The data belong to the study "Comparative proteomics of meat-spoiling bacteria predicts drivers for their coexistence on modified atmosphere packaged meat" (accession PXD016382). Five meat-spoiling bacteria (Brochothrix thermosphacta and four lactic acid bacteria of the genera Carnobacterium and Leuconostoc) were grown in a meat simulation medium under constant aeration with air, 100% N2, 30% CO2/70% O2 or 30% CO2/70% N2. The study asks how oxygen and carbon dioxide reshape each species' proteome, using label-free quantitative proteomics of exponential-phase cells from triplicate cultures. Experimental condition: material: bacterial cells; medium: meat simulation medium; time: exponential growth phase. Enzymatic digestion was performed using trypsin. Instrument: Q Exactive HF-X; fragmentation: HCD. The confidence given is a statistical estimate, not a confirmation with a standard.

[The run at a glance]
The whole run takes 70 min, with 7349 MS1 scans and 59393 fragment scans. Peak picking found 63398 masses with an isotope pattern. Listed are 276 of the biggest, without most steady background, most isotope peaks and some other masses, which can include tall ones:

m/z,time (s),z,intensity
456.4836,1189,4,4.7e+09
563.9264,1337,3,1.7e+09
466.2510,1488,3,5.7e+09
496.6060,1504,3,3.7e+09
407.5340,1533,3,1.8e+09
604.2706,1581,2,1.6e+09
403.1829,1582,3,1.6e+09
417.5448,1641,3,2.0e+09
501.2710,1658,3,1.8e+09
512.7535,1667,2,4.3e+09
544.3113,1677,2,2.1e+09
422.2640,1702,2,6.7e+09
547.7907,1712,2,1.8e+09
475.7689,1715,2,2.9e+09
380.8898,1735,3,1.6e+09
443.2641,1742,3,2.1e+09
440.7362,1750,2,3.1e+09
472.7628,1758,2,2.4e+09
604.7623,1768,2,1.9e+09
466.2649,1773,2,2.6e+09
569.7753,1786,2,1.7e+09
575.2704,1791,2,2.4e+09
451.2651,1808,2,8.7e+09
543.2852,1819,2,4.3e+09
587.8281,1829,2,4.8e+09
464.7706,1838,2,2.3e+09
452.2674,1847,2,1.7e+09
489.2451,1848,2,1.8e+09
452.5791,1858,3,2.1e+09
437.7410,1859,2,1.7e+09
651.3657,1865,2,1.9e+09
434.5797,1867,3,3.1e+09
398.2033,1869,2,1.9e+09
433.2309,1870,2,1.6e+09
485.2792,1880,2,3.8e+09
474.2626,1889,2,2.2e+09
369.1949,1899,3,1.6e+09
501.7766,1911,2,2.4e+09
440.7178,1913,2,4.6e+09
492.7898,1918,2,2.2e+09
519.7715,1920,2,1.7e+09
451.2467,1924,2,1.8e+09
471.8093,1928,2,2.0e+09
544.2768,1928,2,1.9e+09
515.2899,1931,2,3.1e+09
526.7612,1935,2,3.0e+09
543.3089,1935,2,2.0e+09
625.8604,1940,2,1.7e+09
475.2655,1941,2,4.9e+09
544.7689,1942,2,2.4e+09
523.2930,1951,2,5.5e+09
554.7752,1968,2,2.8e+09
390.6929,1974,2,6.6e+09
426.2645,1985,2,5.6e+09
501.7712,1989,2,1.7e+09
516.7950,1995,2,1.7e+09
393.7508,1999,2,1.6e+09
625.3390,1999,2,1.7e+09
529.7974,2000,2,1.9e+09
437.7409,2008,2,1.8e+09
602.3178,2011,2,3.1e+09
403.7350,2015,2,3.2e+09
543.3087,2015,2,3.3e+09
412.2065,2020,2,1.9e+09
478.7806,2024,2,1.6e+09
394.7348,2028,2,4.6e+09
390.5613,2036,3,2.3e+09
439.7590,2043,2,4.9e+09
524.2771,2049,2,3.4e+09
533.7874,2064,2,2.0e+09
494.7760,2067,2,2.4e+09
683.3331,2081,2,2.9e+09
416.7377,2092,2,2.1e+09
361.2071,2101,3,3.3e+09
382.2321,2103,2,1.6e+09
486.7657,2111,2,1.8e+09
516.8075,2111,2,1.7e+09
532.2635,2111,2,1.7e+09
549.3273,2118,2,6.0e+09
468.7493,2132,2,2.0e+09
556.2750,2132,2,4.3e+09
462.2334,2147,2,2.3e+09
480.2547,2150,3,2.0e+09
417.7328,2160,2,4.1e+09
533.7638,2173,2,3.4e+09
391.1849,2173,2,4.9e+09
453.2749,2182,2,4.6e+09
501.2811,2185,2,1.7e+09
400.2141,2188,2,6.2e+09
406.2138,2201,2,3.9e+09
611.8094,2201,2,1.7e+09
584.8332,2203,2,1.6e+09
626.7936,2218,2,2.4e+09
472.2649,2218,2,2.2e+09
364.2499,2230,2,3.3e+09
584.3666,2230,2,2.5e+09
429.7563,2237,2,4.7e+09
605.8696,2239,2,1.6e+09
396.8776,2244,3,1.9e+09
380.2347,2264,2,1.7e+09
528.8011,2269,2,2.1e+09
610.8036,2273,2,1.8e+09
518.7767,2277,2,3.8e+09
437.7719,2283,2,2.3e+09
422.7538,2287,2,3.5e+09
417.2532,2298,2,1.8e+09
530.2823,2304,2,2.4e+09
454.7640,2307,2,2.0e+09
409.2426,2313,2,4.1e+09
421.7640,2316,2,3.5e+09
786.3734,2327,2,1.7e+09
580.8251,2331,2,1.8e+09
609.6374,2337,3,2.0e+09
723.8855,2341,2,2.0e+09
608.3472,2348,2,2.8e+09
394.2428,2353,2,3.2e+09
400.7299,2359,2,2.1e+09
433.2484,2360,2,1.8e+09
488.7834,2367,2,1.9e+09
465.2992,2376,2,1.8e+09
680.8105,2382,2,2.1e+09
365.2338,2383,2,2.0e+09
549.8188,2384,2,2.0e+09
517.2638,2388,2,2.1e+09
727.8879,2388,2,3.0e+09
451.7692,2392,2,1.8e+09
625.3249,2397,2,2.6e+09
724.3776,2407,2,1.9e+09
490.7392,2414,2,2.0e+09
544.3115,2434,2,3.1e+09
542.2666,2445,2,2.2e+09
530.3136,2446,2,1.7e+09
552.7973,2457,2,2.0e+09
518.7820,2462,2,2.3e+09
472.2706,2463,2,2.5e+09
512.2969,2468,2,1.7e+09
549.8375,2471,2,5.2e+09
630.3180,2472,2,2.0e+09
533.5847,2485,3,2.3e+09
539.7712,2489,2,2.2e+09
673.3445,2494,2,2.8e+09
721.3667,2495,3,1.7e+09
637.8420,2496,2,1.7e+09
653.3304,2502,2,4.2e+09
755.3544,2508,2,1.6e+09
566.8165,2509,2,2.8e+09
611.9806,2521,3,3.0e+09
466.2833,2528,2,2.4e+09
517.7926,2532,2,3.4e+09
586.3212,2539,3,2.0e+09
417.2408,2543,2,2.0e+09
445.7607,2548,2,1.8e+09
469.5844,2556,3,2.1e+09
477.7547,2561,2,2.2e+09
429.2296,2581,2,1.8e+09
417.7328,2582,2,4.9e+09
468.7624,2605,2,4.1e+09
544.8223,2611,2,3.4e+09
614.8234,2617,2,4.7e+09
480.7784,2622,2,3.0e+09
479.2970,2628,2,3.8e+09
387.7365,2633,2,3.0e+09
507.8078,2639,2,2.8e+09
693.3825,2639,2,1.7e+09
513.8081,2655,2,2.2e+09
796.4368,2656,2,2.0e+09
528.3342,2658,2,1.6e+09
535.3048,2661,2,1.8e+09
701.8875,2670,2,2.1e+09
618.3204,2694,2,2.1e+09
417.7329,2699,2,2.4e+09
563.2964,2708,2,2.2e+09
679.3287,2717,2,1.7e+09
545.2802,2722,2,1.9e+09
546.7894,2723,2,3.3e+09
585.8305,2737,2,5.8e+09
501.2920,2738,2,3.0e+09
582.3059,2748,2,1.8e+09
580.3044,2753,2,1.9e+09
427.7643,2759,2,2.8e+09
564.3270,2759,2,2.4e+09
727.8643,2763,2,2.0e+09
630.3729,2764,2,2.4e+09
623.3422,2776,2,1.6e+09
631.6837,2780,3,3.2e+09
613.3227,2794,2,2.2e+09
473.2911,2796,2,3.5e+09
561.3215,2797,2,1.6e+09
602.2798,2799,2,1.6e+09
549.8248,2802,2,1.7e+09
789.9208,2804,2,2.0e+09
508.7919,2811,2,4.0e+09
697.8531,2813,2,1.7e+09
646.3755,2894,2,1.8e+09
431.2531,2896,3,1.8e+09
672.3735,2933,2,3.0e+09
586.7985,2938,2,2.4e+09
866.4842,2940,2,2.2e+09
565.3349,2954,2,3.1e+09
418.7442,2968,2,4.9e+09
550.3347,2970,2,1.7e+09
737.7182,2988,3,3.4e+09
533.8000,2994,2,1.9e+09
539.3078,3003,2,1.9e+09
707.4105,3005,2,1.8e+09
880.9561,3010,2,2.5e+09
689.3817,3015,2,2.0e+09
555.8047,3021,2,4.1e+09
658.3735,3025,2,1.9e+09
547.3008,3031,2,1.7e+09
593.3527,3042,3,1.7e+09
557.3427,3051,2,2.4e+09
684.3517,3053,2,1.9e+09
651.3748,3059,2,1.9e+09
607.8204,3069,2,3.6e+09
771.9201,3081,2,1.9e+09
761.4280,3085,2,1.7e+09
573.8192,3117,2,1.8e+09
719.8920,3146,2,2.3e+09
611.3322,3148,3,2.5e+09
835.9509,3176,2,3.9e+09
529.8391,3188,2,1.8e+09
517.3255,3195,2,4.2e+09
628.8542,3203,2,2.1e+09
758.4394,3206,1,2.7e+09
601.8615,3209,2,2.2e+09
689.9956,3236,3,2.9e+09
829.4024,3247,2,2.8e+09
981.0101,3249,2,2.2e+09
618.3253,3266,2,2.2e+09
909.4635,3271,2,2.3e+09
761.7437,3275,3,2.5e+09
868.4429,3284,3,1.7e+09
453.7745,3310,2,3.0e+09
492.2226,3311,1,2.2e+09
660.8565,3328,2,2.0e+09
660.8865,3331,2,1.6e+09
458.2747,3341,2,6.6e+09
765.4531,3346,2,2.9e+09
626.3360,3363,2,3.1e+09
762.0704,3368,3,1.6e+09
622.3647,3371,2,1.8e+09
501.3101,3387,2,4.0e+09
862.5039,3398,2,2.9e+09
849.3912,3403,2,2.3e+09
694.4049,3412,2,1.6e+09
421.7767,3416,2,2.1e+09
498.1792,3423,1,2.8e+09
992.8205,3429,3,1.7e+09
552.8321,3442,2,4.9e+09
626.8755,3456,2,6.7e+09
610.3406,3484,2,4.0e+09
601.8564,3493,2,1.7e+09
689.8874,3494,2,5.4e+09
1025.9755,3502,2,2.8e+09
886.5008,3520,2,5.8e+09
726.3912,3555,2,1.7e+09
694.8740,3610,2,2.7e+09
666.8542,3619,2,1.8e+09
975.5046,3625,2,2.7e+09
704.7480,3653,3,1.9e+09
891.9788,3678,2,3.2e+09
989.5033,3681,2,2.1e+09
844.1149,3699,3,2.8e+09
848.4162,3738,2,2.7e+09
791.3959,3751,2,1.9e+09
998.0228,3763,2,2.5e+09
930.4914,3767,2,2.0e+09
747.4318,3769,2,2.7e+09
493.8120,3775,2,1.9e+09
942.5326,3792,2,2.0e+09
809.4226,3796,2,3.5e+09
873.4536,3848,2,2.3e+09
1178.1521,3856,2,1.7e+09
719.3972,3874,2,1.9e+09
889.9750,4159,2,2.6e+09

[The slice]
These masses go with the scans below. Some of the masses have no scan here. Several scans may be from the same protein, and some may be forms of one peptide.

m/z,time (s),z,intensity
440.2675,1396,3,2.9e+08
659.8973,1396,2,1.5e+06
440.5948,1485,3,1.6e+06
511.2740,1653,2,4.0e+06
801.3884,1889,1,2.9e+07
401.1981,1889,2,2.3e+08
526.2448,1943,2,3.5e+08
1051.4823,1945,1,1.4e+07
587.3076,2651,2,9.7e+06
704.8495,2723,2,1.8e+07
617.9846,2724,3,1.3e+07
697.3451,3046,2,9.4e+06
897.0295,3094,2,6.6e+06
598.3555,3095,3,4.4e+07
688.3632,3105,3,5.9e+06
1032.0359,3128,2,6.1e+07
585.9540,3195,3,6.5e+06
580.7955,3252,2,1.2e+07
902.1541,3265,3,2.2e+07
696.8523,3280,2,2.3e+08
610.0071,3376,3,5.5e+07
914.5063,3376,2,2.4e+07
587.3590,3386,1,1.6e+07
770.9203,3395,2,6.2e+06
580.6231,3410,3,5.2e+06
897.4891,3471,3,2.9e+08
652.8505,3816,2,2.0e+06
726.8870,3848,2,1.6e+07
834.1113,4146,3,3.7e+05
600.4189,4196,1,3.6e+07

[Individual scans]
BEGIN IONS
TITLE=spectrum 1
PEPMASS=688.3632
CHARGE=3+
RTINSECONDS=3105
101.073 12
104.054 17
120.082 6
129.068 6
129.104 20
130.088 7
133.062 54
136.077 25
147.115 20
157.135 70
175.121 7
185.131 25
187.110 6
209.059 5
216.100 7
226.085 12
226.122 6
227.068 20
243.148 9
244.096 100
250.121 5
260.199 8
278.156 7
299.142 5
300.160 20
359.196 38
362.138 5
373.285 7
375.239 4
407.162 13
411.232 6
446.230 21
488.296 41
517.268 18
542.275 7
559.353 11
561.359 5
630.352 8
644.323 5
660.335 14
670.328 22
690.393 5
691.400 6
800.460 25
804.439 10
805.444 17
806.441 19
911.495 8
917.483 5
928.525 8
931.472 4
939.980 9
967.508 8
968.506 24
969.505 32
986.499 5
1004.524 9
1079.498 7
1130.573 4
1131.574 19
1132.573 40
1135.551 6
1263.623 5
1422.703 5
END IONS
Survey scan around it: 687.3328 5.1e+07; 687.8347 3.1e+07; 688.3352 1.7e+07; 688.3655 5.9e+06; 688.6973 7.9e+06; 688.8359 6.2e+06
Ions assigned:
147.115 → y1 +K
359.196 → y3 +PD
446.230 → y4 +S
517.268 → y5 +A
630.352 → y6 +L
800.460 → y8 +IG
928.525 → y9 +Q
1422.703 → y13
939.980 → y17++
185.131 → b2 +AI
300.160 → b3 +D
917.483 → b8
1004.524 → b9 +S
1135.551 → b10 +M
1263.623 → b11 +Q
129.104 → y1-H2O
130.088 → y1-NH3
911.495 → y9-NH3
931.472 → y17-NH3++
986.499 → b9-H2O
157.135 → a2
101.073 → imm. Q
104.054 → imm. M
120.082 → imm. F
Hits:
1. AIDVNKFESMQIGLASPDK (99%)
Protein: DNA-directed RNA polymerase subunit beta' (rpoC, A0A9Q3SUC4)
Likely also present: DQYYNMGEILK, 2+, precursor 687.33. Ions: b2 244.096, y2 260.199, y3 373.285, b3 407.162, y5 559.353, y6 690.393, y7 804.439, y8 967.508, y9 1130.573

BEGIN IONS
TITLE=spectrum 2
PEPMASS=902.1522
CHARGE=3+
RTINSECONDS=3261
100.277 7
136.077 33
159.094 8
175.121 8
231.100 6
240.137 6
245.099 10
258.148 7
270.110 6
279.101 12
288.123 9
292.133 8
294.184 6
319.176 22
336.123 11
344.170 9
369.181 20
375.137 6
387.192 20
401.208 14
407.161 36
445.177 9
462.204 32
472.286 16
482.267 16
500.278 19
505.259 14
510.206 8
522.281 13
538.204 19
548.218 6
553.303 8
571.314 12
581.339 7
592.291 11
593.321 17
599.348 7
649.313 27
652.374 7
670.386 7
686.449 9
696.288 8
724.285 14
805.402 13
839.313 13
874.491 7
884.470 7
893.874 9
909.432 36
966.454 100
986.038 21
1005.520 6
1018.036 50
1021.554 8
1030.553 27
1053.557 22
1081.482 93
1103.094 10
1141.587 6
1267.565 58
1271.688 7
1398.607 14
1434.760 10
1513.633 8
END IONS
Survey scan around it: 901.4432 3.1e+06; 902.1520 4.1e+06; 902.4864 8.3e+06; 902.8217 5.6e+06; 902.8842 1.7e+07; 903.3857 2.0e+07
Ions assigned:
294.184 → y2 +FK
522.281 → y4 +PM
593.321 → y5 +A
805.402 → y7 +PD
1030.553 → y9 +PK
1271.688 → y11 +LQ
1434.760 → y12 +Y
1018.036 → y18++
1053.557 → y19++ +A
1103.094 → y20++ +V
258.148 → b3 +VGT
387.192 → b4 +E
500.278 → b5 +I
599.348 → b6 +V
670.386 → b7 +A
505.259 → y4-NH3
1141.587 → y10-NH3
986.038 → y18-CH4SO++
1021.554 → y19-CH4SO++
240.137 → b3-H2O
369.181 → b4-H2O
482.267 → b5-H2O
581.339 → b6-H2O
652.374 → b7-H2O
472.286 → a5
270.110 → GTE-H2O internal
288.123 → GTE internal
344.170 → PM[Oxidation]V internal
401.208 → GTEI internal
136.077 → imm. Y
Hits:
1. VGTEIVAPM[Oxidation]VGTVYLQPKPDAPMFK (99%)
Protein: Biotin carboxyl carrier protein of acetyl-CoA carboxylase (accB, A0A9Q3SWC7)
Likely also present: AGYDMWDGPYGSWGSR, 2+, precursor 902.88. Ions: y1 175.121, b3 292.133, y3 319.176, b4 407.161, b5 538.204, y5 592.291, y6 649.313, b6 724.285, b7 839.313, y8 909.432, y9 966.454, y10 1081.482, y11 1267.565, y12 1398.607, y13 1513.633

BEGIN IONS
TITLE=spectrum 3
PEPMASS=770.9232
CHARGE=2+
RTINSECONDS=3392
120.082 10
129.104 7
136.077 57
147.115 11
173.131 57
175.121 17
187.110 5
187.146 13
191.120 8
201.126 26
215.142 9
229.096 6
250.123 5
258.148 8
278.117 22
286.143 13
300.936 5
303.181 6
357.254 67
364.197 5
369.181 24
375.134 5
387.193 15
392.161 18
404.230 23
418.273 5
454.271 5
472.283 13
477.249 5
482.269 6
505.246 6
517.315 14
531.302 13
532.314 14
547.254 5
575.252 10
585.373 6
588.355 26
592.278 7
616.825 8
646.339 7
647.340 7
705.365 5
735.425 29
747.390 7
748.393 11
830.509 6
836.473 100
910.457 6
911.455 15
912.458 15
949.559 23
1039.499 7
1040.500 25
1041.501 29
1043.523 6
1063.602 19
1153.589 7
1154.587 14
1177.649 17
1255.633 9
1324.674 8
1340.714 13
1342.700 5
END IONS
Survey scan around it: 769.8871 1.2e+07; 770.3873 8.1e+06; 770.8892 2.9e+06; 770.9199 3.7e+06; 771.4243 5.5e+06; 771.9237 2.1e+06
Ions assigned:
175.121 → y1 +R
303.181 → y2 +Q
404.230 → y3 +T
517.315 → y4 +L
588.355 → y5 +A
735.425 → y6 +F
836.473 → y7 +T
949.559 → y8 +I
1063.602 → y9 +N
1177.649 → y10 +N
1340.714 → y11 +Y
201.126 → b2 +SI
592.278 → b5 +YNN
705.365 → b6 +I
575.252 → b5-NH3
173.131 → a2
187.146 → IT-CO internal
215.142 → IT internal
229.096 → NN internal
250.123 → YN-CO internal
278.117 → YN internal
392.161 → YNN internal
505.246 → IYNN internal
120.082 → imm. F
136.077 → imm. Y
Hits:
1. SIYNNITFALTQR (99%)
Protein: Phosphate ABC transporter ATP-binding protein (pstB, A0A9Q3T064)

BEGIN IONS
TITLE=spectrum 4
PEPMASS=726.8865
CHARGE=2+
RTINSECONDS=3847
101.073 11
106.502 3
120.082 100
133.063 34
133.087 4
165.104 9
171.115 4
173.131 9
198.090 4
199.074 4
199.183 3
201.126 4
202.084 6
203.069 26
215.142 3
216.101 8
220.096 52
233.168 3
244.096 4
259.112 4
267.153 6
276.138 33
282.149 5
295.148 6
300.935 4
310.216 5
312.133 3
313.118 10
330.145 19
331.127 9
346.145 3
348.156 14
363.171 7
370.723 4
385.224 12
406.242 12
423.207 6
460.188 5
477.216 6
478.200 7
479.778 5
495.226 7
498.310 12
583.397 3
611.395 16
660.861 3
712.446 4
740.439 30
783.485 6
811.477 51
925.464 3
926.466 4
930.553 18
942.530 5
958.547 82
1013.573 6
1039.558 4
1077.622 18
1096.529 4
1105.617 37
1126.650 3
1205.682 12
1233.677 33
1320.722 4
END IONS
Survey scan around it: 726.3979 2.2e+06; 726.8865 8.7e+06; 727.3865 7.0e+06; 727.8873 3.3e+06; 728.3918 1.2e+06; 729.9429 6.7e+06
Ions assigned:
133.063 → y1 +N
220.096 → y2 +S
348.156 → y3 +Q
495.226 → y4 +F
385.224 → b3 +RLD
498.310 → b4 +I
611.395 → b5 +I
740.439 → b6 +E
370.723 → b6++
811.477 → b7 +A
406.242 → b7++
958.547 → b8 +F
479.778 → b8++
1105.617 → b9 +F
1233.677 → b10 +Q
1320.722 → b11 +S
660.861 → b11++
202.084 → y2-H2O
203.069 → y2-NH3
330.145 → y3-H2O
331.127 → y3-NH3
477.216 → y4-H2O
478.200 → y4-NH3
583.397 → a5
712.446 → a6
783.485 → a7
930.553 → a8
1077.622 → a9
1205.682 → a10
198.090 → QS-H2O internal
216.101 → QS internal
267.153 → FF-CO internal
276.138 → FQ internal
295.148 → FF internal
363.171 → FQS internal
423.207 → FFQ internal
101.073 → imm. Q
120.082 → imm. F
Hits:
1. RLDIIEAFFQSN (99%)
Protein: DNA-directed RNA polymerase subunit beta' (rpoC, A0A9Q3SUC4)

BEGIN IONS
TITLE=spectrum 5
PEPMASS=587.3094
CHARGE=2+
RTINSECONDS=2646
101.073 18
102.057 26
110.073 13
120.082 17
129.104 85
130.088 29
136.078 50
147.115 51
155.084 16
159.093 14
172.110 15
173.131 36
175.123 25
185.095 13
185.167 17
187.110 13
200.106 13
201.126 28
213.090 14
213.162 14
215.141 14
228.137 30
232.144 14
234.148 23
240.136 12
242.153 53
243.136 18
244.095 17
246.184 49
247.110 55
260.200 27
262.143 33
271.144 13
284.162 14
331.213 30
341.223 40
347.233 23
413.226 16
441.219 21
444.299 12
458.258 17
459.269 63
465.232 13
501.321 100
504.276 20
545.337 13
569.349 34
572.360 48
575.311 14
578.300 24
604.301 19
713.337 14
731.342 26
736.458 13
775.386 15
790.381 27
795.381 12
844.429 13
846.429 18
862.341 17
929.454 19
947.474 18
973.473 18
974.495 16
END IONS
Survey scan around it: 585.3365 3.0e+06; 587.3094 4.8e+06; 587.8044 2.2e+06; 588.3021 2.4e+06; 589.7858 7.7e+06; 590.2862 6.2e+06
Ions assigned:
262.143 → y2 +KD
604.301 → y5 +DQV
790.381 → y6 +W
200.106 → b2 +QA
271.144 → b3 +A
795.381 → b7-H2O
101.073 → a1
172.110 → a2
578.300 → precursor-H2O++
159.093 → imm. W
Hits:
1. QAALWDQVKD (60%)
Protein: Phosphate ABC transporter ATP-binding protein (pstB, A0A9Q3T064), if the peptide is right

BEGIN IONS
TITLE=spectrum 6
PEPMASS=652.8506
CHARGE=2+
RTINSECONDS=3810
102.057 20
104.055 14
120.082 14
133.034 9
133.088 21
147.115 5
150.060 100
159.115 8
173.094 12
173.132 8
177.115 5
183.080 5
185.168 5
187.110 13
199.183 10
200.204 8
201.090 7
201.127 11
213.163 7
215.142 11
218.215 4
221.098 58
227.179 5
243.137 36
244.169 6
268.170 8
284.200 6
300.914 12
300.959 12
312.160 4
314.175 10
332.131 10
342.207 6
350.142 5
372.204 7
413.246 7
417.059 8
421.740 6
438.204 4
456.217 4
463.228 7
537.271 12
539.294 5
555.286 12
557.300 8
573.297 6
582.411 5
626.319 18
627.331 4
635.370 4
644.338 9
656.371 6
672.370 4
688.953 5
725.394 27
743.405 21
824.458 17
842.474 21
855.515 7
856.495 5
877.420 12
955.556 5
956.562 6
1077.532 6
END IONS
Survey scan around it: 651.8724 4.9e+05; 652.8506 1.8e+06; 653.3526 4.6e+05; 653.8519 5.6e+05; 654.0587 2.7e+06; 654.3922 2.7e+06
Ions assigned:
150.060 → y1 +M
221.098 → y2 +A
350.142 → y3 +E
463.228 → y4 +I
187.110 → b2 +VS
573.297 → b6
672.370 → b7 +V
743.405 → b8 +A
842.474 → b9 +V
955.556 → b10 +I
332.131 → y3-H2O
268.170 → b3-H2O
555.286 → b6-H2O
725.394 → b8-H2O
824.458 → b9-H2O
159.115 → a2
644.338 → precursor-NH3++
173.094 → EA-CO internal
173.132 → TV-CO internal
183.080 → EA-H2O internal
185.168 → VI-CO internal
201.090 → EA internal
201.127 → TV internal
213.163 → VI internal
215.142 → IE-CO internal
243.137 → IE internal
284.200 → AVI internal
314.175 → IEA internal
342.207 → VIE internal
413.246 → AVIE internal
102.057 → imm. E
104.055 → imm. M
Hits:
1. VSVGETVAVIEAM (99%)
Protein: Biotin carboxyl carrier protein of acetyl-CoA carboxylase (accB, A0A9Q3SWC7)

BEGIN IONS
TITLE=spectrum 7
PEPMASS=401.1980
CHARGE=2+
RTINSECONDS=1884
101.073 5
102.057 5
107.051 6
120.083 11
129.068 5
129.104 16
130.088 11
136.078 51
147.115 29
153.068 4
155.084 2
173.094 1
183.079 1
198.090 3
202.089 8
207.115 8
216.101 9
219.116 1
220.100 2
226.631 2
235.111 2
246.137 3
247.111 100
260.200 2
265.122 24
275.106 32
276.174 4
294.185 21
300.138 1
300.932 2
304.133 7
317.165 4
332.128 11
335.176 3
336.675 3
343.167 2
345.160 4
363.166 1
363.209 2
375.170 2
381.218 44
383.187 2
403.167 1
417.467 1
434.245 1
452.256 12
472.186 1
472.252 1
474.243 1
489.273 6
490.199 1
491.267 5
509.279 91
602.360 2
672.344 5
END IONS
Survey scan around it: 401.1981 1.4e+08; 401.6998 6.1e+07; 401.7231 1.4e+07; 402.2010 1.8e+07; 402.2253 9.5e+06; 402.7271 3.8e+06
Ions assigned:
147.115 → y1 +K
294.185 → y2 +F
381.218 → y3 +S
452.256 → y4 +A
226.631 → y4++
509.279 → y5 +G
672.344 → y6 +Y
336.675 → y6++
129.104 → y1-H2O
130.088 → y1-NH3
276.174 → y2-H2O
363.209 → y3-H2O
434.245 → y4-H2O
491.267 → y5-H2O
246.137 → y5-H2O++
275.106 → b2-H2O
332.128 → b3-H2O
403.167 → b4-H2O
490.199 → b5-H2O
102.057 → a1
265.122 → a2
101.073 → GA-CO internal
129.068 → GA internal
198.090 → GAS-H2O internal
207.115 → SF-CO internal
216.101 → GAS internal
235.111 → SF internal
120.083 → imm. F
136.078 → imm. Y
Hits:
1. EYGASFK (99%)
Protein: DNA-directed RNA polymerase subunit beta' (rpoC, A0A9Q3SUC4)

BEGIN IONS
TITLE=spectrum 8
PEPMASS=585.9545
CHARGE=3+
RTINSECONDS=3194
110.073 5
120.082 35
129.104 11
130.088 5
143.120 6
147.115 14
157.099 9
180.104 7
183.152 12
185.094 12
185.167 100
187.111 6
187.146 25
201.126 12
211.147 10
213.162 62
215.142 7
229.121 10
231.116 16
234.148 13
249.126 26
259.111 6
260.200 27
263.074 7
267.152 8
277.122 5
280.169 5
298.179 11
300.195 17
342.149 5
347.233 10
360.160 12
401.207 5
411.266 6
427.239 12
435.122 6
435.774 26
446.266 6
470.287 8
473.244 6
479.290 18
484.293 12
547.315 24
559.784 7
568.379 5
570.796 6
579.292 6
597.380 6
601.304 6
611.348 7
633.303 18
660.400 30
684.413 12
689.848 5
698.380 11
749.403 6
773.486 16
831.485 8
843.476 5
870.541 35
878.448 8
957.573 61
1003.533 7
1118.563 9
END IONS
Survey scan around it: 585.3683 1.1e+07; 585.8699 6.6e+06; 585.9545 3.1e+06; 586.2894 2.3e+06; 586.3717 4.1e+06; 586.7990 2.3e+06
Ions assigned:
147.115 → y1 +K
234.148 → y2 +S
347.233 → y3 +L
484.293 → y4 +H
597.380 → y5 +L
684.413 → y6 +S
831.485 → y7 +F
1003.533 → y9 +GD
1118.563 → y10 +D
559.784 → y10++
633.303 → y11++ +M[Oxidation]
689.848 → y12++ +I
277.122 → b2 +EF
129.104 → y1-H2O
130.088 → y1-NH3
601.304 → y11-CH4SO++
259.111 → b2-H2O
360.160 → b3-H2O
473.244 → b4-H2O
249.126 → a2
435.122 → M[Oxidation]DGD internal
110.073 → imm. H
120.082 → imm. F
Hits:
1. EFTIM[Oxidation]DGDFSLHLSK (99%)
Protein: Biotin carboxyl carrier protein of acetyl-CoA carboxylase (accB, A0A9Q3SWC7)
Likely also present: LVSPILTADLK, 2+, precursor 585.37. Ions: b2 213.162, y2 260.200, b3 300.195, y4 446.266, y5 547.315, y6 660.400, y7 773.486, y8 870.541, y9 957.573

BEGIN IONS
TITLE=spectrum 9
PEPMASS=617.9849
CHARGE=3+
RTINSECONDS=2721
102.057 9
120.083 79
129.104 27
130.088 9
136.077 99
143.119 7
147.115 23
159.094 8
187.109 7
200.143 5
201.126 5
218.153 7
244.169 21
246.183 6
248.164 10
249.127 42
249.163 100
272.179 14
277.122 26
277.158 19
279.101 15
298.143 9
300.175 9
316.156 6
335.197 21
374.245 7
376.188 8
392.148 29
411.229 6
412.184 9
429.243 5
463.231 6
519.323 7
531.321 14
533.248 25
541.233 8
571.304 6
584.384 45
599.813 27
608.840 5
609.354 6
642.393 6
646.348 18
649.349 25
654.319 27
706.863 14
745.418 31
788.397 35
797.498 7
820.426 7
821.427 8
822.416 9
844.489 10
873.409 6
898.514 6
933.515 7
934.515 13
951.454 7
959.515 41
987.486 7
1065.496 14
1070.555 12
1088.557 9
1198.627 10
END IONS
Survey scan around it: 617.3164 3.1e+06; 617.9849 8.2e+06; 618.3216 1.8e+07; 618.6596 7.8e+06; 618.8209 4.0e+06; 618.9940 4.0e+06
Ions assigned:
147.115 → y1 +K
248.164 → y2 +T
335.197 → y3 +S
519.323 → y5 +AI
898.514 → y8 +HEI
1070.555 → y10 +GD
571.304 → y11++ +A
1198.627 → y12 +G
599.813 → y12++
649.349 → y13++ +V
706.863 → y14++ +D
788.397 → y15++ +Y
277.158 → b2 +YI
654.319 → b5 +YDV
129.104 → y1-H2O
130.088 → y1-NH3
249.163 → a2
201.126 → IS internal
279.101 → YD internal
102.057 → imm. E
136.077 → imm. Y
Hits:
1. YIYDVGAGDHEIAISTK (99%)
Protein: Phosphate ABC transporter ATP-binding protein (pstB, A0A9Q3T064)
Likely also present: FEDVVDGVEVK, 2+, precursor 618.32. Ions: y2 246.183, b2 277.122, b3 392.148, y5 531.321, y6 646.348, y7 745.418, y8 844.489, y9 959.515, y10 1088.557

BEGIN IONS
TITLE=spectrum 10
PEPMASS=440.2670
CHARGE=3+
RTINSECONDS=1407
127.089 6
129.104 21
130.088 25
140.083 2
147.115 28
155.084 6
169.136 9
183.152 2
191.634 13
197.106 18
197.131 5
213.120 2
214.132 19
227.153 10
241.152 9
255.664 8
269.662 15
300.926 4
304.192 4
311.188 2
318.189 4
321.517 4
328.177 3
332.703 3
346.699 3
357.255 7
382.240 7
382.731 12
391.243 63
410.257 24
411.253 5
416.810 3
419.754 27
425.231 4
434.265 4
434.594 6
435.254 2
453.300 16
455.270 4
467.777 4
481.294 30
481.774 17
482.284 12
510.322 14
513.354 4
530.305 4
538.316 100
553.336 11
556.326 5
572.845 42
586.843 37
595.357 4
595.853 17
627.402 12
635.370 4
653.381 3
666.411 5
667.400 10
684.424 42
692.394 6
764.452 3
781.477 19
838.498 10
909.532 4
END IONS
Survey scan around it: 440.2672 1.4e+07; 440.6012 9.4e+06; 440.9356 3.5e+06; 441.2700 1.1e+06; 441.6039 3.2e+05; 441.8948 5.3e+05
Ions assigned:
147.115 → y1 +K
357.255 → y3 +PL
513.354 → y4 +R
627.402 → y5 +N
684.424 → y6 +G
781.477 → y7 +P
391.243 → y7++
838.498 → y8 +G
419.754 → y8++
909.532 → y9 +A
455.270 → y9++
553.336 → y11++ +PV
214.132 → b2 +GR
311.188 → b3 +P
410.257 → b4 +V
481.294 → b5 +A
241.152 → b5++
538.316 → b6 +G
269.662 → b6++
635.370 → b7 +P
318.189 → b7++
692.394 → b8 +G
346.699 → b8++
481.774 → b10++ +NR
530.305 → b11++ +P
586.843 → b12++ +L
129.104 → y1-H2O
130.088 → y1-NH3
667.400 → y6-NH3
764.452 → y7-NH3
382.731 → y7-NH3++
197.106 → b2-NH3
453.300 → a5
510.322 → a6
434.265 → precursor-H2O+++
434.594 → precursor-NH3+++
127.089 → GP-CO internal
155.084 → GP internal
169.136 → PV-CO internal
197.131 → PV internal
328.177 → GNR internal
425.231 → PGNR internal
Hits:
1. GRPVAGPGNRPLK (99%)
Protein: DNA-directed RNA polymerase subunit beta' (rpoC, A0A9Q3SUC4)

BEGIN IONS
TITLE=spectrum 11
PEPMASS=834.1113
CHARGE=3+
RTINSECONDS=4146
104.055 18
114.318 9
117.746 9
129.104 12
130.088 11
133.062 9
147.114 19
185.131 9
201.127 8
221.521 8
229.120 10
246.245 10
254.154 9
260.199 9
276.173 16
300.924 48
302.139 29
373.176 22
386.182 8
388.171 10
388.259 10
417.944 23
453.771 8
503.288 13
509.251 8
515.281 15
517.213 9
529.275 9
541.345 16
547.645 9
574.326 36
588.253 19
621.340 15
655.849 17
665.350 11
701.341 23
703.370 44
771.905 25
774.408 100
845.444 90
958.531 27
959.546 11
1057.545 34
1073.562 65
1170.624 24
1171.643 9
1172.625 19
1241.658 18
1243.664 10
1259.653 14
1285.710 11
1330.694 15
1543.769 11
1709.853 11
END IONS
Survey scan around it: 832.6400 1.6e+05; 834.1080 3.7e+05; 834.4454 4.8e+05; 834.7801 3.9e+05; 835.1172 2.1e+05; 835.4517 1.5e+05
Ions assigned:
147.114 → y1 +K
260.199 → y2 +L
388.259 → y3 +Q
503.288 → y4 +D
574.326 → y5 +A
703.370 → y6 +E
774.408 → y7 +A
845.444 → y8 +A
958.531 → y9 +L
1073.562 → y10 +D
1172.625 → y11 +V
1259.653 → y12 +S
1330.694 → y13 +A
388.171 → b5
517.213 → b6 +E
588.253 → b7 +A
701.341 → b8 +I
1057.545 → b11 +KDL
529.275 → b11++
1170.624 → b12 +L
1241.658 → b13 +A
621.340 → b13++
771.905 → b16++ +SVD
129.104 → y1-H2O
130.088 → y1-NH3
655.849 → b14-H2O++
185.131 → AI internal
201.127 → DL-CO internal
229.120 → DL internal
302.139 → SVD internal
373.176 → ASVD internal
104.055 → imm. M
Hits:
1. AGMGAEAIKDLLASVDLAAEADQLK (99%)
Protein: DNA-directed RNA polymerase subunit beta' (rpoC, A0A9Q3SUC4)

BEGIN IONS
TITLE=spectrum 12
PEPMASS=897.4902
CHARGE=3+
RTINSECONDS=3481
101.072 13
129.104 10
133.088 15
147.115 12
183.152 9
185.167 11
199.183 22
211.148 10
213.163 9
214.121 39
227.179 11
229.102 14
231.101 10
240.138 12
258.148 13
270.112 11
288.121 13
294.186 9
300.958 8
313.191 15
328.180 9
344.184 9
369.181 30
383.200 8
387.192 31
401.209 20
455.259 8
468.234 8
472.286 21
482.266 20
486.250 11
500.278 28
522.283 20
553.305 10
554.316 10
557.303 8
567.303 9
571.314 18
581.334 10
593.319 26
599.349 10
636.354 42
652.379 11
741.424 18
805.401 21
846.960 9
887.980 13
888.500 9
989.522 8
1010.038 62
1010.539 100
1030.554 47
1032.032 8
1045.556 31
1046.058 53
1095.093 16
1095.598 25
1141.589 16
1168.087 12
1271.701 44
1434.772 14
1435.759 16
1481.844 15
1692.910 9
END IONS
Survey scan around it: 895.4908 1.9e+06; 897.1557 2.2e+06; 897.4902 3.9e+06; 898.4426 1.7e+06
Ions assigned:
147.115 → y1 +K
294.186 → y2 +F
522.283 → y4 +PM
593.319 → y5 +A
805.401 → y7 +PD
1030.554 → y9 +PK
1271.701 → y11 +LQ
636.354 → y11++
1434.772 → y12 +Y
1010.038 → y18++
1045.556 → y19++ +A
1095.093 → y20++ +V
258.148 → b3 +VGT
387.192 → b4 +E
500.278 → b5 +I
599.349 → b6 +V
1141.589 → y10-NH3
240.138 → b3-H2O
369.181 → b4-H2O
482.266 → b5-H2O
581.334 → b6-H2O
652.379 → b7-H2O
129.104 → a2
472.286 → a5
185.167 → IV-CO internal
213.163 → IV internal
229.102 → PM internal
231.101 → TE internal
270.112 → GTE-H2O internal
288.121 → GTE internal
344.184 → TEI internal
401.209 → GTEI internal
101.072 → imm. Q
1010.539 → y18++ 13C
1046.058 → y19++ 13C
1095.598 → y20++ 13C
Hits:
1. VGTEIVAPMVGTVYLQPKPDAPMFK as its M+2 isotope (99%)
Protein: Biotin carboxyl carrier protein of acetyl-CoA carboxylase (accB, A0A9Q3SWC7)

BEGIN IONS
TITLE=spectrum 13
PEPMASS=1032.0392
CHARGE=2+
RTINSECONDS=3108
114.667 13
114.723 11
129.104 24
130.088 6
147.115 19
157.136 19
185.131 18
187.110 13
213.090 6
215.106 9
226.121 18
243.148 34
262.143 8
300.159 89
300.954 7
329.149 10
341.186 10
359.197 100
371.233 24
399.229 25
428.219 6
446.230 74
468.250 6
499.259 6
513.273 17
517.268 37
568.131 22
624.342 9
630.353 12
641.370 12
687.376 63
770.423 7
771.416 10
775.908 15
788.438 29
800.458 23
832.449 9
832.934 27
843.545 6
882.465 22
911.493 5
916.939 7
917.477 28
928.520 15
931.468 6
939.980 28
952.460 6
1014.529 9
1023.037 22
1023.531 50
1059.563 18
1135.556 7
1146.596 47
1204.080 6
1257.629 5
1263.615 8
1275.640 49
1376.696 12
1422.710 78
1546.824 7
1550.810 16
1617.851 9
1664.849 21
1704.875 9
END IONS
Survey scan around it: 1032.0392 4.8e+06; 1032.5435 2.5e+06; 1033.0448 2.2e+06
Same neutral mass as scan 1, in a different charge state and at about the same time. Shared peaks include that scan's y3, y4, y5, y6, y8, y9, y13 and y17++.
Ions assigned:
147.115 → y1 +K
262.143 → y2 +D
359.197 → y3 +P
446.230 → y4 +S
517.268 → y5 +A
630.353 → y6 +L
687.376 → y7 +G
800.458 → y8 +I
928.520 → y9 +Q
1059.563 → y10 +M
1146.596 → y11 +S
1275.640 → y12 +E
1422.710 → y13 +F
1550.810 → y14 +K
775.908 → y14++
1664.849 → y15 +N
832.934 → y15++
882.465 → y16++ +V
939.980 → y17++ +D
185.131 → b2 +AI
300.159 → b3 +D
399.229 → b4 +V
513.273 → b5 +N
641.370 → b6 +K
788.438 → b7 +F
917.477 → b8 +E
1135.556 → b10 +SM
1263.615 → b11 +Q
1376.696 → b12 +I
1546.824 → b14 +GL
1617.851 → b15 +A
1704.875 → b16 +S
129.104 → y1-H2O
130.088 → y1-NH3
341.186 → y3-H2O
428.219 → y4-H2O
499.259 → y5-H2O
911.493 → y9-NH3
1257.629 → y12-H2O
931.468 → y17-NH3++
624.342 → b6-NH3
770.423 → b7-H2O
771.416 → b7-NH3
157.136 → a2
371.233 → a4
1023.037 → precursor-H2O++
1023.531 → precursor-NH3++
187.110 → DV-CO internal
213.090 → PD internal
215.106 → DV internal
243.148 → NK internal
329.149 → DVN internal
Hits:
1. AIDVNKFESMQIGLASPDK (99%)
Protein: DNA-directed RNA polymerase subunit beta' (rpoC, A0A9Q3SUC4)

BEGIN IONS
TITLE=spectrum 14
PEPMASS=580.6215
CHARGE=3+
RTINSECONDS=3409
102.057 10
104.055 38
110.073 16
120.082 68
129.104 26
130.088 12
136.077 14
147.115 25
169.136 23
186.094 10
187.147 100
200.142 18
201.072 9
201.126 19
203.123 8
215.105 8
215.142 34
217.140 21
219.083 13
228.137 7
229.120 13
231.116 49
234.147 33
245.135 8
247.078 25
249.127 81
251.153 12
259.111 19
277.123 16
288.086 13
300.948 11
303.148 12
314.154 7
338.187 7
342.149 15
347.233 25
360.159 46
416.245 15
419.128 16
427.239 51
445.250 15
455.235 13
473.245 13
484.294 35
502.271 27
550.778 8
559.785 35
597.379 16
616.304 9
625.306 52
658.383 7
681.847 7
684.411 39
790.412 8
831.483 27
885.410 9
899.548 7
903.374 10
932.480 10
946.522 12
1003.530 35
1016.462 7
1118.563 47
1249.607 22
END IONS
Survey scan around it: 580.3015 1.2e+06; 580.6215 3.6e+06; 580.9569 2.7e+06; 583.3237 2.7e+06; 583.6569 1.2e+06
Against scan 8, the neutral mass is about 16.00 Da lighter. Shared peaks include that scan's y3, y4, y5, y6, y7, y9, y10 and y10++. Moved by the same mass, divided by the ion's charge: scan 8's y11++ to 625.306, y12++ to 681.847.
Ions assigned:
147.115 → y1 +K
234.147 → y2 +S
347.233 → y3 +L
484.294 → y4 +H
597.379 → y5 +L
684.411 → y6 +S
831.483 → y7 +F
416.245 → y7++
1003.530 → y9 +GD
502.271 → y9++
1118.563 → y10 +D
559.785 → y10++
1249.607 → y11 +M
625.306 → y11++
681.847 → y12++ +I
277.123 → b2 +EF
129.104 → y1-H2O
130.088 → y1-NH3
550.778 → y10-H2O++
616.304 → y11-H2O++
259.111 → b2-H2O
360.159 → b3-H2O
473.245 → b4-H2O
102.057 → a1
249.127 → a2
187.147 → TI-CO internal
201.126 → SL internal
215.142 → TI internal
217.140 → IM-CO internal
219.083 → MD-CO internal
245.135 → IM internal
247.078 → MD internal
251.153 → LH internal
288.086 → DGD internal
338.187 → SLH internal
419.128 → MDGD internal
104.055 → imm. M
110.073 → imm. H
120.082 → imm. F
Hits:
1. EFTIMDGDFSLHLSK (99%)
Protein: Biotin carboxyl carrier protein of acetyl-CoA carboxylase (accB, A0A9Q3SWC7)

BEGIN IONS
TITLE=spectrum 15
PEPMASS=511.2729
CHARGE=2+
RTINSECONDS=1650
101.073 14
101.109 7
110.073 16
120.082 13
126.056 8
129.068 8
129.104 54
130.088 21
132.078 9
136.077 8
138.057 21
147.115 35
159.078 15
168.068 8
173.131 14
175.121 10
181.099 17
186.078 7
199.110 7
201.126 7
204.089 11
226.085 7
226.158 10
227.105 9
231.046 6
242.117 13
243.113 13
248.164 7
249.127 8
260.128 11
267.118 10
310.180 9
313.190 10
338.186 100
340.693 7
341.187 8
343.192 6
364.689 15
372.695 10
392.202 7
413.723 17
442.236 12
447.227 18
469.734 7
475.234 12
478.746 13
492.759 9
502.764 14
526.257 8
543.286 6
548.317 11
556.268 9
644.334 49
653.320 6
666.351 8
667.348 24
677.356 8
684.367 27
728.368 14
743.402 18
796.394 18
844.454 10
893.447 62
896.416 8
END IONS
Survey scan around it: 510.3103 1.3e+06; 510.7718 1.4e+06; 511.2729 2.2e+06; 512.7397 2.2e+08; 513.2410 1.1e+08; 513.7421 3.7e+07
Ions assigned:
175.121 → y1 +R
338.186 → y2 +Y
667.348 → y5 +TIN[Deamidated]
796.394 → y6 +E
893.447 → y7 +P
447.227 → y7++
226.158 → b2 +KP
684.367 → b6
666.351 → b6-H2O
101.109 → a1
502.764 → precursor-NH3++
556.268 → PETIN[Deamidated] internal
136.077 → imm. Y
Hits:
1. KPETIN[Deamidated]YR (98%)
Protein: DNA-directed RNA polymerase subunit beta' (rpoC, A0A9Q3SUC4)

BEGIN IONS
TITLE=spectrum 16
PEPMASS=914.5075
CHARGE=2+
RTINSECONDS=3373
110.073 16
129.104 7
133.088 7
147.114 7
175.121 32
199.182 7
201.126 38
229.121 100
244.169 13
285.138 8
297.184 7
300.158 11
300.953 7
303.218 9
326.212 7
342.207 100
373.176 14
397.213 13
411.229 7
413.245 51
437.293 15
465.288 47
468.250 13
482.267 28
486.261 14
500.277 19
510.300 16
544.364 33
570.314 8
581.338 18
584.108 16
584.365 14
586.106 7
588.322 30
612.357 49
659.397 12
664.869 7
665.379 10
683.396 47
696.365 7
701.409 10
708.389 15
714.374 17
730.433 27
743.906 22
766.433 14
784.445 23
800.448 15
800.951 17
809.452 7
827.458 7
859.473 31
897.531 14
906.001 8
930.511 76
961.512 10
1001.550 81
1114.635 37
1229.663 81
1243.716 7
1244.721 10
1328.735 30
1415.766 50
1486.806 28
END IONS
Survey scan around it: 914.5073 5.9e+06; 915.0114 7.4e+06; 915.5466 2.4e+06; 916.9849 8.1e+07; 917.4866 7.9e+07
Ions assigned:
175.121 → y1 +R
303.218 → y2 +K
544.364 → y4 +QL
659.397 → y5 +D
730.433 → y6 +A
859.473 → y7 +E
930.511 → y8 +A
1001.550 → y9 +A
1114.635 → y10 +L
1229.663 → y11 +D
1328.735 → y12 +V
664.869 → y12++
1415.766 → y13 +S
708.389 → y13++
1486.806 → y14 +A
743.906 → y14++
800.448 → y15++ +L
229.121 → b2 +DL
342.207 → b3 +L
413.245 → b4 +A
500.277 → b5 +S
714.374 → b7 +VD
827.458 → b8 +L
482.267 → b5-H2O
581.338 → b6-H2O
696.365 → b7-H2O
809.452 → b8-H2O
201.126 → a2
300.158 → DLA internal
373.176 → ASVD internal
800.951 → y15++ 13C
Hits:
1. DLLASVDLAAEADQLKR (99%)
Protein: DNA-directed RNA polymerase subunit beta' (rpoC, A0A9Q3SUC4)

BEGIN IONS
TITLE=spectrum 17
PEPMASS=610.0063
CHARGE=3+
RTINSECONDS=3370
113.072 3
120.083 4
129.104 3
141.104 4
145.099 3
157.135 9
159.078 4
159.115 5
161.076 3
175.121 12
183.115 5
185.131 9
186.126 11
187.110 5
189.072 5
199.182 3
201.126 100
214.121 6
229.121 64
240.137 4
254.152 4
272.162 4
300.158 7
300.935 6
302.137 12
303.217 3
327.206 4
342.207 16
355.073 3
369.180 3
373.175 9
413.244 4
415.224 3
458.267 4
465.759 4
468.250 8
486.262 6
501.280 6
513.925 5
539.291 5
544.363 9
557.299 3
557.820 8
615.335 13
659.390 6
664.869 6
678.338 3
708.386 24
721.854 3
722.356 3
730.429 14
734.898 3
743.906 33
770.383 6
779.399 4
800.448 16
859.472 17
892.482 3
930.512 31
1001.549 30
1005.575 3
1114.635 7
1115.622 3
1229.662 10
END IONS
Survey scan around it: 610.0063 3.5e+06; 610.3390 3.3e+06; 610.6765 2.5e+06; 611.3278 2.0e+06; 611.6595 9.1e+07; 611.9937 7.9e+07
Same neutral mass as scan 16, at another charge and at about the same time. Shared peaks include that scan's y8, y9, y10, y11, y12++, y13++, y14++ and y15++.
Ions assigned:
175.121 → y1 +R
303.217 → y2 +K
544.363 → y4 +QL
659.390 → y5 +D
730.429 → y6 +A
859.472 → y7 +E
930.512 → y8 +A
465.759 → y8++
1001.549 → y9 +A
501.280 → y9++
1114.635 → y10 +L
557.820 → y10++
1229.662 → y11 +D
615.335 → y11++
664.869 → y12++ +V
708.386 → y13++ +S
743.906 → y14++ +A
800.448 → y15++ +L
229.121 → b2 +DL
342.207 → b3 +L
413.244 → b4 +A
734.898 → y14-H2O++
201.126 → a2
157.135 → LA-CO internal
159.078 → AS internal
159.115 → SV-CO internal
185.131 → LA internal
187.110 → SV internal
254.152 → LAS-H2O internal
272.162 → LAS internal
300.158 → DLA internal
302.137 → SVD internal
373.175 → ASVD internal
415.224 → SVDL internal
Hits:
1. DLLASVDLAAEADQLKR (99%)
Protein: DNA-directed RNA polymerase subunit beta' (rpoC, A0A9Q3SUC4)

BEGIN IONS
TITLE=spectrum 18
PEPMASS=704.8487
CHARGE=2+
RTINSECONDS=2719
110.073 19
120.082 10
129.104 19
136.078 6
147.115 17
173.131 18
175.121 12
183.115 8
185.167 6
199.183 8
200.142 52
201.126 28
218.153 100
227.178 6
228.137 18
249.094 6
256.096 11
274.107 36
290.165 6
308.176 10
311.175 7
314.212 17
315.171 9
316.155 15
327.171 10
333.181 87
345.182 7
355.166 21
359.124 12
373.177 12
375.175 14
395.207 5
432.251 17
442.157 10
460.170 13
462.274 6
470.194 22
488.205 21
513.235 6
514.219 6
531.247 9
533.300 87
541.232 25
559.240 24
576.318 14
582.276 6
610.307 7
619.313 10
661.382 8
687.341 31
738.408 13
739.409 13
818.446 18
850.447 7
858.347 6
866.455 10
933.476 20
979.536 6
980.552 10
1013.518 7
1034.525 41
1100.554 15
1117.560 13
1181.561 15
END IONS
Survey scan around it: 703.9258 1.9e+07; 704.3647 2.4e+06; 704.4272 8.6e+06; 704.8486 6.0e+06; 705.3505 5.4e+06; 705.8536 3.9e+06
Ions assigned:
175.121 → y1 +R
462.274 → y4 +SSL
576.318 → y5 +N
818.446 → y7 +LE
933.476 → y8 +D
1034.525 → y9 +T
1181.561 → y10 +M[Oxidation]
228.137 → b2 +NL
375.175 → b3 +M[Oxidation]
1117.560 → y10-CH4SO
582.276 → y10-H2O++
311.175 → b3-CH4SO
200.142 → a2
Hits:
1. NLM[Oxidation]TDLENSSLR (99%)
Protein: Biotin carboxyl carrier protein of acetyl-CoA carboxylase (accB, A0A9Q3SWC7)

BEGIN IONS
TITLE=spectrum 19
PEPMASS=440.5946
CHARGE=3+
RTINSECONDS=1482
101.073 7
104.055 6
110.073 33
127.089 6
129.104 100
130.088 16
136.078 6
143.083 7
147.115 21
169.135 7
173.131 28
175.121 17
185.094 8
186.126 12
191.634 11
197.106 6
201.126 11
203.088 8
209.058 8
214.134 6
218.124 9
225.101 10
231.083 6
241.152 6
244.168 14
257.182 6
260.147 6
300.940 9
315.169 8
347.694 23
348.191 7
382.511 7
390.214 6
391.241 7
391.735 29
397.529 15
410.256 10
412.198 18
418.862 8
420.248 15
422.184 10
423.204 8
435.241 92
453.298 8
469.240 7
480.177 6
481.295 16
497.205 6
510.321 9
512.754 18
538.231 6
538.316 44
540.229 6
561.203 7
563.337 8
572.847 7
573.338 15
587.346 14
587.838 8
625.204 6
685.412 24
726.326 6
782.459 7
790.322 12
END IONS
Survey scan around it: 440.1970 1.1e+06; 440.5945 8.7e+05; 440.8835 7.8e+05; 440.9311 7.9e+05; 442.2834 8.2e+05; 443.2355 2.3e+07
Against scan 10, the neutral mass is about 0.98 Da heavier. The peaks in common include that scan's b2, b4, b5, b5++, b6 and y1. Moved by the same mass, divided by the ion's charge: scan 10's y6 to 685.412, y7 to 782.459, y7++ to 391.735, y8++ to 420.248.
Ions assigned:
147.115 → y1 +K
257.182 → y4++ +RPL
685.412 → y6 +GN[Deamidated]
782.459 → y7 +P
391.735 → y7++
420.248 → y8++ +G
214.134 → b2 +GR
410.256 → b4 +PV
481.295 → b5 +A
241.152 → b5++
538.316 → b6 +G
129.104 → y1-H2O
130.088 → y1-NH3
197.106 → b2-NH3
453.298 → a5
510.321 → a6
Hits:
1. GRPVAGPGN[Deamidated]RPLK (95%)
Protein: DNA-directed RNA polymerase subunit beta' (rpoC, A0A9Q3SUC4)

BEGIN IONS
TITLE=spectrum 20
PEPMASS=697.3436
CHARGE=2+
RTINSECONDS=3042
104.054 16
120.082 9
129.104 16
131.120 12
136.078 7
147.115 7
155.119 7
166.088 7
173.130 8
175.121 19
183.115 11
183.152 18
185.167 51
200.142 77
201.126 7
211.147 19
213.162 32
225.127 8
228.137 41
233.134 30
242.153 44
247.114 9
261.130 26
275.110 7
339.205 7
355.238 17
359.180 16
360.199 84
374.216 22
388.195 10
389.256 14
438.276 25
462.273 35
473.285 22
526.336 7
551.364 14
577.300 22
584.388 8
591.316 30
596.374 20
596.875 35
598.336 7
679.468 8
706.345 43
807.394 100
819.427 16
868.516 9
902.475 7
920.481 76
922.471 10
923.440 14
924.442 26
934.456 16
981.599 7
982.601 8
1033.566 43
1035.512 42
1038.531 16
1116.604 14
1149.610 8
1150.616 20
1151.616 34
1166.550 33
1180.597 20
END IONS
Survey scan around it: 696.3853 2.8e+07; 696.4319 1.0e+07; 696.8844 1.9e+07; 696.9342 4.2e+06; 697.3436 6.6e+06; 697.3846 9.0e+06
Against scan 18, the neutral mass is about 15.01 Da lighter. Shared peaks include that scan's b2, y1 and y4. Shifted by that mass: scan 18's y10 to 1166.550.
Ions assigned:
175.121 → y1 +R
462.273 → y4 +SSL
577.300 → y5 +N[Deamidated]
706.345 → y6 +E
819.427 → y7 +L
934.456 → y8 +D
1035.512 → y9 +T
1166.550 → y10 +M
228.137 → b2 +NL
359.180 → b3 +M
200.142 → a2
104.054 → imm. M
Hits:
1. NLMTDLEN[Deamidated]SSLR (99%)
Protein: Biotin carboxyl carrier protein of acetyl-CoA carboxylase (accB, A0A9Q3SWC7)

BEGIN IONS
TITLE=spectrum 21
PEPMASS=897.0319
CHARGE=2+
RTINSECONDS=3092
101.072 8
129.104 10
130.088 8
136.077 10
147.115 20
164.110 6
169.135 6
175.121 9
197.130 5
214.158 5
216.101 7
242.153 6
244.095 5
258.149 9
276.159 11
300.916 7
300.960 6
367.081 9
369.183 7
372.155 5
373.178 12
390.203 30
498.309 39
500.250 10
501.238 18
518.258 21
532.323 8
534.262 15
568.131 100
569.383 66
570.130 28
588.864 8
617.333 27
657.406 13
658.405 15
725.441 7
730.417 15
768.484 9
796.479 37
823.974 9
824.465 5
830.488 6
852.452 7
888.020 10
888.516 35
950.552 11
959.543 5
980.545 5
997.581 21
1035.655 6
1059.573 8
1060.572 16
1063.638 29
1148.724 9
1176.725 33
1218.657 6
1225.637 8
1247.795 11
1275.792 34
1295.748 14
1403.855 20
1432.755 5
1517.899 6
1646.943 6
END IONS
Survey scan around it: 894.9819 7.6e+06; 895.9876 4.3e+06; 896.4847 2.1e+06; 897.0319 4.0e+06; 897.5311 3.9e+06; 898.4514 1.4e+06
Ions assigned:
147.115 → y1 +K
276.159 → y2 +E
390.203 → y3 +N
518.258 → y4 +Q
617.333 → y5 +V
730.417 → y6 +I
997.581 → y9 +PGI
1295.748 → y12 +LNA
498.309 → b4
725.441 → b6 +LN
796.479 → b7 +A
950.552 → b9 +PG
1063.638 → b10 +I
532.323 → b10++
1176.725 → b11 +I
588.864 → b11++
1275.792 → b12 +V
1403.855 → b13 +Q
1517.899 → b14 +N
1646.943 → b15 +E
823.974 → b15++
129.104 → y1-H2O
130.088 → y1-NH3
258.149 → y2-H2O
373.178 → y3-NH3
500.250 → y4-H2O
501.238 → y4-NH3
980.545 → y9-NH3
768.484 → a7
1148.724 → a11
1247.795 → a12
888.020 → precursor-H2O++
888.516 → precursor-NH3++
216.101 → NE-CO internal
244.095 → NE internal
372.155 → QNE internal
101.072 → imm. Q
Hits:
1. RLLDLNAPGIIVQNEK (99%)
Protein: DNA-directed RNA polymerase subunit beta' (rpoC, A0A9Q3SUC4)

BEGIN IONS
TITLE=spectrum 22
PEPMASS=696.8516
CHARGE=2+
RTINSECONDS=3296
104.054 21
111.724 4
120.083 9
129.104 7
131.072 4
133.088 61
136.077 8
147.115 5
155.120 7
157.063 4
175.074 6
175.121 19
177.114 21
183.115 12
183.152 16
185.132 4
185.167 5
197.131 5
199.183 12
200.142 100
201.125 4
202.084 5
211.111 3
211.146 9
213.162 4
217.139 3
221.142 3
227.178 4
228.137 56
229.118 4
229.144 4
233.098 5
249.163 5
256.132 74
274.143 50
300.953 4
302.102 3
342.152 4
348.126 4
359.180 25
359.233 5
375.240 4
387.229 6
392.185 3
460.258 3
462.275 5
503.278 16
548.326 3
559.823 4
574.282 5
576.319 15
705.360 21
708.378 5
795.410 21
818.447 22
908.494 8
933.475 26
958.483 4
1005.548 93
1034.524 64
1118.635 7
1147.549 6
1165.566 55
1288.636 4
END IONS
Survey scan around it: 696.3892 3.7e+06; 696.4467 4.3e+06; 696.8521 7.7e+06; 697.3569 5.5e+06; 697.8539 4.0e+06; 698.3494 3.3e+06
Against scan 20, the neutral mass is about 0.98 Da lighter. Recurring here: scan 20's b2, b3, y1 and y4. Moved by the same mass: that scan's y5 to 576.319, y6 to 705.360, y7 to 818.447, y8 to 933.475, y9 to 1034.524.
Ions assigned:
175.121 → y1 +R
375.240 → y3 +SL
462.275 → y4 +S
576.319 → y5 +N
705.360 → y6 +E
818.447 → y7 +L
933.475 → y8 +D
1034.524 → y9 +T
1165.566 → y10 +M
228.137 → b2 +NL
359.180 → b3 +M
1147.549 → y10-H2O
574.282 → y10-H2O++
211.111 → b2-NH3
342.152 → b3-NH3
200.142 → a2
157.063 → SS-H2O internal
175.074 → SS internal
183.115 → SL-H2O internal
201.125 → SL internal
202.084 → NS internal
233.098 → MT internal
348.126 → MTD internal
104.054 → imm. M
Hits:
1. NLMTDLENSSLR (99%)
Protein: Biotin carboxyl carrier protein of acetyl-CoA carboxylase (accB, A0A9Q3SWC7)

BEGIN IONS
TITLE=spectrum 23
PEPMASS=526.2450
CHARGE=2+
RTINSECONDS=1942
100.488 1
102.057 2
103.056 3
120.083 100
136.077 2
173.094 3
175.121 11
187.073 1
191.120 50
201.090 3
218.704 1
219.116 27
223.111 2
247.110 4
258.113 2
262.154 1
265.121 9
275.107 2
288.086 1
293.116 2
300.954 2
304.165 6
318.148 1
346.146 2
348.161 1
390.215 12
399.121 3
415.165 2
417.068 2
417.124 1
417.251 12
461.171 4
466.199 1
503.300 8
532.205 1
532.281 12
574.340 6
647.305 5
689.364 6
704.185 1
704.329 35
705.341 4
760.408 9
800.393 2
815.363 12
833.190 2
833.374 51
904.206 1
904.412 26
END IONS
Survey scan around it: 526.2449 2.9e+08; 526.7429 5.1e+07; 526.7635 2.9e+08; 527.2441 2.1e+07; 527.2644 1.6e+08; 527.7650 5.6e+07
Ions assigned:
175.121 → y1 +R
304.165 → y2 +E
417.251 → y3 +I
532.281 → y4 +D
647.305 → y5 +D
704.329 → y6 +G
833.374 → y7 +E
904.412 → y8 +A
219.116 → b2 +FA
348.161 → b3 +E
815.363 → y7-H2O
191.120 → a2
173.094 → AE-CO internal
187.073 → EG internal
201.090 → AE internal
258.113 → AEG internal
288.086 → GDD internal
102.057 → imm. E
120.083 → imm. F
Hits:
1. FAEGDDIER (99%)
Protein: a variant or close relative of DNA-directed RNA polymerase subunit beta' (rpoC, A0A9Q3SUC4)
Likely also present: EYADAIGASR, 2+, precursor 526.76. Ions: y2 262.154, b2 293.116, y4 390.215, y5 503.300, y6 574.340, y7 689.364, y8 760.408

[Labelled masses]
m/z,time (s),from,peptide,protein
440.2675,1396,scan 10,GRPVAGPGNRPLK,rpoC
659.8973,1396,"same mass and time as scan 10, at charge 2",GRPVAGPGNRPLK,rpoC
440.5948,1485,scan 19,GRPVAGPGN[Deamidated]RPLK,rpoC
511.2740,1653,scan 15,KPETIN[Deamidated]YR,rpoC
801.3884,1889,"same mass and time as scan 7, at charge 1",EYGASFK,rpoC
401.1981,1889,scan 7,EYGASFK,rpoC
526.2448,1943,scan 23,FAEGDDIER,a variant or close relative of rpoC
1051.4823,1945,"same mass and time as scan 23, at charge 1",FAEGDDIER,a variant or close relative of rpoC
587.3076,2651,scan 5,QAALWDQVKD (uncertain),"pstB, if the peptide is right"
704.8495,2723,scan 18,NLM[Oxidation]TDLENSSLR,accB
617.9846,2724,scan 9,YIYDVGAGDHEIAISTK,pstB
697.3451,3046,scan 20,NLMTDLEN[Deamidated]SSLR,accB
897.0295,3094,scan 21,RLLDLNAPGIIVQNEK,rpoC
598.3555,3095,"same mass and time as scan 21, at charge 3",RLLDLNAPGIIVQNEK,rpoC
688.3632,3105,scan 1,AIDVNKFESMQIGLASPDK,rpoC
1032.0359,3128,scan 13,AIDVNKFESMQIGLASPDK,rpoC
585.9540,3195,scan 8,EFTIM[Oxidation]DGDFSLHLSK,accB
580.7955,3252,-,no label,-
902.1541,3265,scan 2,VGTEIVAPM[Oxidation]VGTVYLQPKPDAPMFK,accB
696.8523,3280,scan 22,NLMTDLENSSLR,accB
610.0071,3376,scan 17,DLLASVDLAAEADQLKR,rpoC
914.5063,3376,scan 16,DLLASVDLAAEADQLKR,rpoC
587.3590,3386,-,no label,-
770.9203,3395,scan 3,SIYNNITFALTQR,pstB
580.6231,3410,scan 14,EFTIMDGDFSLHLSK,accB
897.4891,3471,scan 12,VGTEIVAPMVGTVYLQPKPDAPMFK as its M+2 isotope,accB
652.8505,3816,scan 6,VSVGETVAVIEAM,accB
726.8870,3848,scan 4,RLDIIEAFFQSN,rpoC
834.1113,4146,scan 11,AGMGAEAIKDLLASVDLAAEADQLK,rpoC
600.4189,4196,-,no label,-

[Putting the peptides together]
- Scans 1, 4, 7, 10, 11, 13, 15, 16, 17, 19, 21 and 23: 9 peptides of DNA-directed RNA polymerase subunit beta' (rpoC, A0A9Q3SUC4) or of its close relatives.
- Scans 2, 6, 8, 12, 14, 18, 20 and 22: 4 peptides of Biotin carboxyl carrier protein of acetyl-CoA carboxylase (accB, A0A9Q3SWC7). These scans cover residues 10-36, 74-98 and 104-116 of its 153 residues.
- Scans 3 and 9: 2 peptides of Phosphate ABC transporter ATP-binding protein (pstB, A0A9Q3T064). These scans cover residues 22-38 and 128-140 of its 279 residues. Scan 5 may belong here too.